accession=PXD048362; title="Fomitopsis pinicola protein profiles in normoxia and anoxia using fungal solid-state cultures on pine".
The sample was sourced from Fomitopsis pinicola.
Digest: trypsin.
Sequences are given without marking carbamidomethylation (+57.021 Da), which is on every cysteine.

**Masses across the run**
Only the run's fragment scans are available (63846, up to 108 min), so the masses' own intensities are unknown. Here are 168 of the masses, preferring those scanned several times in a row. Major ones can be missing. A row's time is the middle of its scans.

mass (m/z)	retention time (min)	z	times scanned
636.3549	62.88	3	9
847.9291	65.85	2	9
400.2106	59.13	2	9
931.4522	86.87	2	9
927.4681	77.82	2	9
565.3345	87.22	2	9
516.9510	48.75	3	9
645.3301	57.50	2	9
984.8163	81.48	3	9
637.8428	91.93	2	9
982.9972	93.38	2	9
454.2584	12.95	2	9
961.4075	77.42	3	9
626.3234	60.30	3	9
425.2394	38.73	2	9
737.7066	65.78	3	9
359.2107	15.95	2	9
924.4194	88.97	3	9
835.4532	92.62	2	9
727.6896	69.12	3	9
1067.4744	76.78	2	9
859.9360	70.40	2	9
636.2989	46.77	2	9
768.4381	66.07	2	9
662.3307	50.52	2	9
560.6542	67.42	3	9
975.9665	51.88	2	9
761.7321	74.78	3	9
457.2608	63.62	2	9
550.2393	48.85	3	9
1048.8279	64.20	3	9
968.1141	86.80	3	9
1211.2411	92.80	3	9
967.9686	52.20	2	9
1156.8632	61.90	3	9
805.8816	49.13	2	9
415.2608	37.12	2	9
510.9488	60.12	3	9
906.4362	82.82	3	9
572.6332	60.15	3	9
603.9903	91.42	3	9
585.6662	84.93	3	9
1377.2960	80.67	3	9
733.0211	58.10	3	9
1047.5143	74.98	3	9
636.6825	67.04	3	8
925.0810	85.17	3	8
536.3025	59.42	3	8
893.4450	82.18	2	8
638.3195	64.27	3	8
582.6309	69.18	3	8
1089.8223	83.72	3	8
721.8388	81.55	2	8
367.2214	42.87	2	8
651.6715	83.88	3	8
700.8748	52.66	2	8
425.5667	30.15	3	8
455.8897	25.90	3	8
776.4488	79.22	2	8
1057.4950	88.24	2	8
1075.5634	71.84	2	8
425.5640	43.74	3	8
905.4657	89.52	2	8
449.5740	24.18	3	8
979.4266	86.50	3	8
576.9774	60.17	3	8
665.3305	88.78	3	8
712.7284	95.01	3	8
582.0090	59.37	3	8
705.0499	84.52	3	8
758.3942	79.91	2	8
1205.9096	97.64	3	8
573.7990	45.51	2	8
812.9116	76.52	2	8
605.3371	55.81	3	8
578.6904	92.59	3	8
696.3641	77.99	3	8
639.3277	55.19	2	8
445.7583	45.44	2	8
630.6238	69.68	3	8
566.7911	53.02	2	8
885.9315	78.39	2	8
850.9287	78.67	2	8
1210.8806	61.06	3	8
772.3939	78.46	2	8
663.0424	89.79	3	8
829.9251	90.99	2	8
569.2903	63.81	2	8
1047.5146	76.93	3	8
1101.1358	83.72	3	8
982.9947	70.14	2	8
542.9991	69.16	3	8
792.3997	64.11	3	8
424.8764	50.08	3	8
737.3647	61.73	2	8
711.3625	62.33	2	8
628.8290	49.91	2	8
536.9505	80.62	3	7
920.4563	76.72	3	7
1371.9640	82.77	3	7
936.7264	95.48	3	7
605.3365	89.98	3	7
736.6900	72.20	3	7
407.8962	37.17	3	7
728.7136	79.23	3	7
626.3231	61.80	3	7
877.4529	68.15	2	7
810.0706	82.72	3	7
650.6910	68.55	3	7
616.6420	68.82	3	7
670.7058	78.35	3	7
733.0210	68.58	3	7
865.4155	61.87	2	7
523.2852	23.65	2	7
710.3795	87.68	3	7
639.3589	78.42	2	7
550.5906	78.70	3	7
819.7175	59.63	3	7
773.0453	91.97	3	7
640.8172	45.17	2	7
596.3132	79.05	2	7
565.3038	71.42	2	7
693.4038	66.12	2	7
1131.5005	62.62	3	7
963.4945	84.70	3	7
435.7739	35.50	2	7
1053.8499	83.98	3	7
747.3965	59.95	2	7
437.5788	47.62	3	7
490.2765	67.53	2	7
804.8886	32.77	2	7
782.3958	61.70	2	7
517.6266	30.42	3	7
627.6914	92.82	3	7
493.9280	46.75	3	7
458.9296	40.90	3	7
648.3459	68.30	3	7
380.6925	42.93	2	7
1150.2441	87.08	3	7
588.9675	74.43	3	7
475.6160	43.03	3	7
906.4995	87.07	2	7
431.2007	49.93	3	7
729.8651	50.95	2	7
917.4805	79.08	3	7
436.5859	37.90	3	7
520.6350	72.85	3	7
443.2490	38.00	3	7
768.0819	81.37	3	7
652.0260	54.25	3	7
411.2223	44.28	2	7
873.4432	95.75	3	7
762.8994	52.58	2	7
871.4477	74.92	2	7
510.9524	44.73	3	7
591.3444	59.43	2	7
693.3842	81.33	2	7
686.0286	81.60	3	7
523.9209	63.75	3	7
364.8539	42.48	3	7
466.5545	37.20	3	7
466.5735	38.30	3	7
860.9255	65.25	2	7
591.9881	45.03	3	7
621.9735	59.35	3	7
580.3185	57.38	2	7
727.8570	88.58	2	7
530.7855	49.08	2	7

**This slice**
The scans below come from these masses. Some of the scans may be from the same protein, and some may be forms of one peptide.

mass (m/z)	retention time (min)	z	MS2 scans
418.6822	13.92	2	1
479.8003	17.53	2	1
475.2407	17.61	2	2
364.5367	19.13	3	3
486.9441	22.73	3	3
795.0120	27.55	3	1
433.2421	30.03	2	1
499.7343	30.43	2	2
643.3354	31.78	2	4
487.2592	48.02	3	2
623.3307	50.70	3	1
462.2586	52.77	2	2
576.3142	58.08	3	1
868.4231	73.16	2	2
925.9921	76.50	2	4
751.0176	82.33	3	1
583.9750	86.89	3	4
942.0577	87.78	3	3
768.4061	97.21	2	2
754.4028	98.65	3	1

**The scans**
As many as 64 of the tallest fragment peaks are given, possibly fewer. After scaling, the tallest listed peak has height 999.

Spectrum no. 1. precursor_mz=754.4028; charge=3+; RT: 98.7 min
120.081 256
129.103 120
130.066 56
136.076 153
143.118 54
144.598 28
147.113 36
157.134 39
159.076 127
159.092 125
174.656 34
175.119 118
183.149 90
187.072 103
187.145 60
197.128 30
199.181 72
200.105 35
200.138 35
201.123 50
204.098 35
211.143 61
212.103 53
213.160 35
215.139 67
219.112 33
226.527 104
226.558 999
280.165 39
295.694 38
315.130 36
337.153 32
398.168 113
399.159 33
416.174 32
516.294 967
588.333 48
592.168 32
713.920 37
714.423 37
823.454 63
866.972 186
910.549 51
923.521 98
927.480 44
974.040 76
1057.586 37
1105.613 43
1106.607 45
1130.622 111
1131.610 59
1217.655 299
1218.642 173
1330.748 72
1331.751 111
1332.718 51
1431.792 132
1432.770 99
Match: DAQTLSGYVLEALRLDPPFR
Certainty: fairly confident
Ions assigned:
ion	m/z
imm F	120.081
imm Y	136.076
a2	159.076
y1	175.119
b2	187.072
b3	315.130
b4-H2O	398.168
b4	416.174
y4	516.294
y14(2+)	823.454
y15(2+)	866.972
y16(2+)	923.521
y17(2+)	974.040

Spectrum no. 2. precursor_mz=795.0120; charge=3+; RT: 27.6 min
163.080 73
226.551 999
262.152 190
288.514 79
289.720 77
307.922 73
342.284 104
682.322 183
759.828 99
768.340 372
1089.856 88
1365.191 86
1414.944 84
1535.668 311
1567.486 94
Match: ASSEADTSVPMETEDDKAAADSR
Certainty: tentative
Ions assigned:
ion	m/z
y2	262.152
y14-NH3(2+)	759.828
y14(2+)	768.340
y14	1535.668

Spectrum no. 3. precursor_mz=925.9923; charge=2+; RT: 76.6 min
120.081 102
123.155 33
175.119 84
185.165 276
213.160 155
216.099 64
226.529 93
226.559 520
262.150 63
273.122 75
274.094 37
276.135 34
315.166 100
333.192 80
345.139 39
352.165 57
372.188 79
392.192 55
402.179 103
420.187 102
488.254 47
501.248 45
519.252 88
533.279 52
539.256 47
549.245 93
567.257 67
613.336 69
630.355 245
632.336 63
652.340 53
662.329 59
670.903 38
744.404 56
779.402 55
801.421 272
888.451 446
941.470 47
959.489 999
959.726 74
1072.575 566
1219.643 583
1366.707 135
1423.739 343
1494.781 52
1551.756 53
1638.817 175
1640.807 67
Match: VISGAGFFIASGNPSLASR
Certainty: confident
Ions assigned:
ion	m/z
imm F	120.081
y1	175.119
a2	185.165
b2	213.160
int SGA	216.099
y2	262.150
int AGF	276.135
y3	333.192
int GFF	352.165
y6-NH3	613.336
y6	630.355
b7	632.336
y7	744.404
b8	779.402
y8	801.421
y9	888.451
y10-H2O	941.470
y10	959.489
y11	1072.575
y12	1219.643
y13	1366.707
y14	1423.739
y15	1494.781
y17	1638.817

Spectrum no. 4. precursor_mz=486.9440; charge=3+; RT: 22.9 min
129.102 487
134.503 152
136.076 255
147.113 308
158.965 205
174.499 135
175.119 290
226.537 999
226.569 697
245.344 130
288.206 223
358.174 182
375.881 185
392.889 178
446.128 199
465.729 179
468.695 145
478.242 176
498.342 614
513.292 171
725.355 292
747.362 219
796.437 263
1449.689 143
Match: no reliable match

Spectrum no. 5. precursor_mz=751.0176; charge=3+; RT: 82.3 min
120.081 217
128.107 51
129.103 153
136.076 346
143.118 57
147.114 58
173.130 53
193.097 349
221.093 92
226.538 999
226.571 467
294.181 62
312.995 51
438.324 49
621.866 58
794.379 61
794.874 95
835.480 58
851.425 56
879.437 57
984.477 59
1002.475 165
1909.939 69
Match: GYDSAGIGIDGDKPGEMFFFK
Certainty: fairly confident
Ions assigned:
ion	m/z
imm F	120.081
y1-H2O	129.103
imm Y	136.076
y1	147.114
a2	193.097
b2	221.093
y2	294.181
y14(2+)	794.379
y14(2+) isotope	794.874
y16(2+)	879.437
y8-H2O	984.477
y8	1002.475

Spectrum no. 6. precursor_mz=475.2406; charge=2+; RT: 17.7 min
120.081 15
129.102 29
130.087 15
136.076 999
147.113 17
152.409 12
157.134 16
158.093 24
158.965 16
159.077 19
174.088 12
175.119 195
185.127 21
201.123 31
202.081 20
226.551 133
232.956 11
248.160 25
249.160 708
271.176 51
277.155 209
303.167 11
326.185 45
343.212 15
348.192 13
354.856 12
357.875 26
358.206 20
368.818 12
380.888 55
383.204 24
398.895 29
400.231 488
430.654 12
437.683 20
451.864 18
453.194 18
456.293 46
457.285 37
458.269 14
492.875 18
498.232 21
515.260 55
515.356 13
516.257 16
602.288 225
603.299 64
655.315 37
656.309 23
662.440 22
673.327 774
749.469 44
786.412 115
Match: YLASDGPAR
Certainty: confident
Ions assigned:
ion	m/z
imm Y	136.076
int LA-CO	157.134
y1-NH3	158.093
int AS	159.077
y1	175.119
int LA	185.127
a2	249.160
b2	277.155
y3-NH3	326.185
y3	343.212
b3	348.192
y4-NH3	383.204
y4	400.231
y5-NH3	498.232
y5	515.260
y6	602.288
y7-H2O	655.315
y7	673.327
y8	786.412

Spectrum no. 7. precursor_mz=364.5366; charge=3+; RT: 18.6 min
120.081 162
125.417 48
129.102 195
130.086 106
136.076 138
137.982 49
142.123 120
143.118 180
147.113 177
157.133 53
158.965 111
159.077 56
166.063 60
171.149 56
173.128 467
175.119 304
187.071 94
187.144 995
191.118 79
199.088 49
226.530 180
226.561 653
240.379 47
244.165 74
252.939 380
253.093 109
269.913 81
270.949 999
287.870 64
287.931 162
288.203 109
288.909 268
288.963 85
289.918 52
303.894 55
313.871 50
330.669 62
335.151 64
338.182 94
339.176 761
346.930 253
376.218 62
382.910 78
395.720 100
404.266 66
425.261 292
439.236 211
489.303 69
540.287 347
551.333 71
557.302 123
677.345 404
Match: TISIHDHLR
Certainty: confident
Ions assigned:
ion	m/z
y1	175.119
a2	187.144
y2	288.203
int SIH	338.182
y5(2+)	339.176
y6(2+)	395.720
y3	425.261
y7(2+)	439.236
y4	540.287
y5	677.345

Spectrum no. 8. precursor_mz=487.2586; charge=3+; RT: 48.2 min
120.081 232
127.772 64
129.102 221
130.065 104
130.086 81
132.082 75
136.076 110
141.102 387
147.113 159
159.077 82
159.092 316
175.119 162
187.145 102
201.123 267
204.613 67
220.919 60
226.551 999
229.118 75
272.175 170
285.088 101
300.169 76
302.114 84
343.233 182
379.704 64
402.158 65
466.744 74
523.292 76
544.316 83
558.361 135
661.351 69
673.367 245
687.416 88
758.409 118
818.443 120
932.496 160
Match: IWDINMESKPVK
Certainty: confident
Ions assigned:
ion	m/z
y1-H2O	129.102
y1-NH3	130.086
y1	147.113
imm W	159.092
a2	272.175
b2	300.169
y3	343.233
y8(2+)	466.744
y9(2+)	523.292
y5	558.361
y6	687.416
y7	818.443
y8	932.496

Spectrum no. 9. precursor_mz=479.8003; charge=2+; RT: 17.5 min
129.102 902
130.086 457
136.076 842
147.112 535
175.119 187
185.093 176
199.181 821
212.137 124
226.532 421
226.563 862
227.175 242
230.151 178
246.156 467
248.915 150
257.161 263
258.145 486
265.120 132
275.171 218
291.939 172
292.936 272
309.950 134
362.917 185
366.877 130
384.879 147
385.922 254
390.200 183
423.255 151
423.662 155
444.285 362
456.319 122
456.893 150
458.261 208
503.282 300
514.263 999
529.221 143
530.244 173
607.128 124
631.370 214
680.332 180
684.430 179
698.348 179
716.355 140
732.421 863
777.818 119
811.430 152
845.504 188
Match: ILTKLDQK
Certainty: confident
Ions assigned:
ion	m/z
y1-H2O	129.102
y1-NH3	130.086
y1	147.112
a2	199.181
b2	227.175
y2-H2O	257.161
y2-NH3	258.145
y2	275.171
y3	390.200
y7(2+)	423.255
b4	456.319
int TKLD	458.261
y4	503.282
y5	631.370
b6	684.430
y6	732.421
y7	845.504

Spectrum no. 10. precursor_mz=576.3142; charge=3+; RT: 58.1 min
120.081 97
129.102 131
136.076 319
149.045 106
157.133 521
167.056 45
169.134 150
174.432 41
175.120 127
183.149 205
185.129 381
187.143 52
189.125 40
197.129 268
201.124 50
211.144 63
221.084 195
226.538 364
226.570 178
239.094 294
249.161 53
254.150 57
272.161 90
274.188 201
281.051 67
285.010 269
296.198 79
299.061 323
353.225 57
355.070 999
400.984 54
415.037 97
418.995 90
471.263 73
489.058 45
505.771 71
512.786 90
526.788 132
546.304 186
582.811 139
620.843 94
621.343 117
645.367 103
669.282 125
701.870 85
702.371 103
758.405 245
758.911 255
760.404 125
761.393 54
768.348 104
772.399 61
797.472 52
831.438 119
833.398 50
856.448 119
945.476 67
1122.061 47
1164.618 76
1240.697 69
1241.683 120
Match: no confident match

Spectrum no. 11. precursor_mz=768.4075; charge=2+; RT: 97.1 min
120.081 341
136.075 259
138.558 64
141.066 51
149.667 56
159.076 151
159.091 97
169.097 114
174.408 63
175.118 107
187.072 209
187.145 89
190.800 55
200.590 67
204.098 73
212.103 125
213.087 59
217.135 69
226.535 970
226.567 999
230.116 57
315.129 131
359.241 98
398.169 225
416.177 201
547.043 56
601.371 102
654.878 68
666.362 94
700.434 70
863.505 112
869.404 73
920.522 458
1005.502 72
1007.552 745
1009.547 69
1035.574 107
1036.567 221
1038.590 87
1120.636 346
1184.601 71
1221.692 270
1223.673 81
Compared with scan 1, this peptide measures about 725.39 Da lighter. Shared peaks include that scan's b2, b3, b4 and y1.
Match: DAQTLSGYVLEALR
Certainty: confident
Ions assigned:
ion	m/z
imm Y	136.075
a2	159.076
y1	175.118
b2	187.072
int QT-H2O	212.103
int QT	230.116
b3	315.129
y3	359.241
b4-H2O	398.169
b4	416.177
y5	601.371
y12-H2O(2+)	666.362
y6	700.434
y7	863.505
y8	920.522
y9	1007.552
y10	1120.636
y11	1221.692

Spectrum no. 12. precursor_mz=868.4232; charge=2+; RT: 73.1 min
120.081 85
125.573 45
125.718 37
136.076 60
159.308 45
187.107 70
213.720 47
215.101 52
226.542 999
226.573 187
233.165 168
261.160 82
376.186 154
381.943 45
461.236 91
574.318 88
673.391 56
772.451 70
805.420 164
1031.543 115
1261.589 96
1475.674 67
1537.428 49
Match: IFDVDGSDDVVLQADK
Certainty: fairly confident
Ions assigned:
ion	m/z
imm F	120.081
a2	233.165
b2	261.160
b3	376.186
y4	461.236
y5	574.318
y6	673.391
y7	772.451
y12	1261.589
y14	1475.674

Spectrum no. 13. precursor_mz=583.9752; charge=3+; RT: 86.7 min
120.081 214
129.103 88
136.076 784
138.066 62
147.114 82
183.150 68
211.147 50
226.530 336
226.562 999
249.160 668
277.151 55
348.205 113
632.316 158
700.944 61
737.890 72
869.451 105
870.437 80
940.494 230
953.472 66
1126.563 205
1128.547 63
Match: YIPLHWASNFFGGLK
Certainty: fairly confident
Ions assigned:
ion	m/z
imm F	120.081
y1-H2O	129.103
imm Y	136.076
y1	147.114
a2	249.160
b2	277.151
int PLH	348.205
y11(2+)	632.316
y8	869.451
y9	940.494
y10	1126.563

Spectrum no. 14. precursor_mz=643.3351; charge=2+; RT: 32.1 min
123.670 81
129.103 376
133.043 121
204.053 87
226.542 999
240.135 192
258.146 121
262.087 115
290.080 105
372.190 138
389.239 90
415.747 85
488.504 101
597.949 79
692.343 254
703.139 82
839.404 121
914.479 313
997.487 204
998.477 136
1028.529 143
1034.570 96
Match: EKNPADEILEK
Certainty: fairly confident
Ions assigned:
ion	m/z
y1-H2O	129.103
b2-H2O	240.135
b2	258.146
b3	372.190
y3	389.239
y8	914.479
y9	1028.529

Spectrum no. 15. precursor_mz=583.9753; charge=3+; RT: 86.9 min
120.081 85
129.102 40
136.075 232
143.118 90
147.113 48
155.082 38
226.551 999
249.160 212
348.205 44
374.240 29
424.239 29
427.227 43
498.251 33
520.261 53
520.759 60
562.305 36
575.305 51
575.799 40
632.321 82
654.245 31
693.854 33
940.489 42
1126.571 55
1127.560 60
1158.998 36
The same precursor as scan 13 and at about the same time. The peaks in common include that scan's y1, y9, y10 and y11(2+).
Match: YIPLHWASNFFGGLK
Certainty: fairly confident
Ions assigned:
ion	m/z
imm F	120.081
y1-H2O	129.102
imm Y	136.075
y1	147.113
a2	249.160
int PLH	348.205
y4	374.240
y11(2+)	632.321
y9	940.489
y10	1126.571

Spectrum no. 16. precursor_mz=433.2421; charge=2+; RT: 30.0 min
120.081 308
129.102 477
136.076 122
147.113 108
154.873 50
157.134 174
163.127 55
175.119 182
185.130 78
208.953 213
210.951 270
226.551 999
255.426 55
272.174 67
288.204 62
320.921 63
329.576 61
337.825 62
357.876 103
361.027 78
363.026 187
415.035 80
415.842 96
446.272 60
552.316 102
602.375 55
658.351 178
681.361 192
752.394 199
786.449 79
Match: LAETYLR
Certainty: fairly confident
Ions assigned:
ion	m/z
imm Y	136.076
a2	157.134
y1	175.119
b2	185.130
y2	288.204
y4	552.316
y5	681.361
y6	752.394

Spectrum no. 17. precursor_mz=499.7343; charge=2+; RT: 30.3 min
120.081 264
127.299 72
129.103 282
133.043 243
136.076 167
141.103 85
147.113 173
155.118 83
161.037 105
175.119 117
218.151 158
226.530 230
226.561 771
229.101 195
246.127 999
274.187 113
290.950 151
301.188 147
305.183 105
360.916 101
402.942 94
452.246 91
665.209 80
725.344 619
Match: CLGTDFSAK
Certainty: confident
Ions assigned:
ion	m/z
imm F	120.081
y1-H2O	129.103
a1	133.043
y1	147.113
y2	218.151
a2	246.127
y3	305.183
y4	452.246
y7	725.344

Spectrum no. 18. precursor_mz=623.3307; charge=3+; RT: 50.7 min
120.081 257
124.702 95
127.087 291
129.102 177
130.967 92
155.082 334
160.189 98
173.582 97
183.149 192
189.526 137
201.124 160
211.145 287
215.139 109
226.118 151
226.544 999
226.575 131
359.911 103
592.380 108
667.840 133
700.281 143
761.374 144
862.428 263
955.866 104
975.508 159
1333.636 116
Match: GPAPLVSEAALTAEEKER
Certainty: fairly confident
Ions assigned:
ion	m/z
a2	127.087
b2	155.082
b3	226.118
y6	761.374
y7	862.428
y8	975.508
y12	1333.636

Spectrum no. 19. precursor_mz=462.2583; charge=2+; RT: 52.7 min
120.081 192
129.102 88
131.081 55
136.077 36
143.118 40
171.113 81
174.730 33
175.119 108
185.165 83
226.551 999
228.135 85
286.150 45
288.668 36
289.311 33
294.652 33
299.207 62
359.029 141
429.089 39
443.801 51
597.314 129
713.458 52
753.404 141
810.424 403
Match: IGGVFFQR
Certainty: confident
Ions assigned:
ion	m/z
imm F	120.081
a2	143.118
b2	171.113
y1	175.119
b3	228.135
y2-NH3	286.150
y4	597.314
y6	753.404
y7	810.424

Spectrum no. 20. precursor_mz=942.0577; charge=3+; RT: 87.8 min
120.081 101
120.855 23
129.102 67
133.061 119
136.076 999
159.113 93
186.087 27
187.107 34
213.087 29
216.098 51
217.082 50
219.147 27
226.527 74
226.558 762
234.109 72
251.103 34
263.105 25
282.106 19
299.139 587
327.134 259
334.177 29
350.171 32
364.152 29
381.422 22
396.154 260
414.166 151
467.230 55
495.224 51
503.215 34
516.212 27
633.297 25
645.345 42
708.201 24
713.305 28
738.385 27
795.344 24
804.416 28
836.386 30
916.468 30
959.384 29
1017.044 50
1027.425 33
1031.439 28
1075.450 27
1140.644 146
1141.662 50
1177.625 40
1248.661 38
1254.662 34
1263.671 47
Match: no peptide assigned

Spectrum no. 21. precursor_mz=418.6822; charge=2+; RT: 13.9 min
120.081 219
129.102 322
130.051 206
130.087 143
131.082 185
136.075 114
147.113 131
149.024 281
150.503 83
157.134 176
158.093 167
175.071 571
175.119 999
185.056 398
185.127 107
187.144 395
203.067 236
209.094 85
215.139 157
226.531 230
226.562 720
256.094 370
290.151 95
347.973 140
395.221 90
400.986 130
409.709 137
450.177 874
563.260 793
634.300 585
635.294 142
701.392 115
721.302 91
Match: DSALCDR
Certainty: confident
Ions assigned:
ion	m/z
int AL-CO	157.134
y1-NH3	158.093
a2	175.071
y1	175.119
b2-H2O	185.056
int AL	185.127
b2	203.067
b3-H2O	256.094
y3	450.177
y4	563.260
y5	634.300

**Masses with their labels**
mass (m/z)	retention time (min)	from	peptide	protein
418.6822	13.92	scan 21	DSALCDR	Protein phosphatase PP2A regulatory subunit B (A0A165SH70)
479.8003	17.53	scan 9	ILTKLDQK	Linoleate diol synthase (S8FQU7)
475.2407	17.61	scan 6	YLASDGPAR	Linoleate diol synthase (S8FQU7)
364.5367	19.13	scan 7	TISIHDHLR	Protein phosphatase PP2A regulatory subunit B (A0A165SH70)
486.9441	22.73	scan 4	no label	-
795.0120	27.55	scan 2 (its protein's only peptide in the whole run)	ASSEADTSVPMETEDDKAAADSR (uncertain)	RRM domain-containing protein (S8FX80), if the peptide is right (rests on one peptide)
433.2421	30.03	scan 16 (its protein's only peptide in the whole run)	LAETYLR	CNH domain-containing protein (A0A165T9Z3) (rests on one peptide)
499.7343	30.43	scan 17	CLGTDFSAK	Linoleate diol synthase (S8FQU7)
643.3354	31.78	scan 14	EKNPADEILEK	Linoleate diol synthase (S8FQU7)
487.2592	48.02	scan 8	IWDINMESKPVK	Protein phosphatase PP2A regulatory subunit B (A0A165SH70)
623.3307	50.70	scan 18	GPAPLVSEAALTAEEKER	Amino acid transporter transmembrane domain-containing protein (S8DQK0)
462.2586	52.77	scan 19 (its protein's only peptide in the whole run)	IGGVFFQR	Aspartate aminotransferase (A0A165UBJ0) (rests on one peptide)
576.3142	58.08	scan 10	no label	-
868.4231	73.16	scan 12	IFDVDGSDDVVLQADK	Protein phosphatase PP2A regulatory subunit B (A0A165SH70)
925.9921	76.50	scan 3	VISGAGFFIASGNPSLASR	Linoleate diol synthase (S8FQU7)
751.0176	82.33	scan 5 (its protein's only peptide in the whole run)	GYDSAGIGIDGDKPGEMFFFK	glutamine--fructose-6-phosphate transaminase (isomerizing) (A0A165SEB3) (rests on one peptide)
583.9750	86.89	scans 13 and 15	YIPLHWASNFFGGLK	Linoleate diol synthase (S8FQU7)
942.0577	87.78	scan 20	no label	-
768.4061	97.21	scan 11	DAQTLSGYVLEALR	Linoleate diol synthase (S8FQU7)
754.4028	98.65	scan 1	DAQTLSGYVLEALRLDPPFR	Linoleate diol synthase (S8FQU7)

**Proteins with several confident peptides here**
- Scans 1, 3, 6, 9, 11, 13, 14, 15 and 17: 8 peptides of Linoleate diol synthase (FOMPIDRAFT_99109, S8FQU7, Fomitopsis schrenkii). These scans cover residues 624-631, 674-692, 744-758, 839-849, 908-927 and 979-996 of its 1055 residues.
- Scans 7, 8, 12 and 21: 4 peptides of Protein phosphatase PP2A regulatory subunit B (DAEQUDRAFT_763469, A0A165SH70, Daedalea quercina). These scans cover residues 255-261, 307-327 and 365-380 of its 449 residues.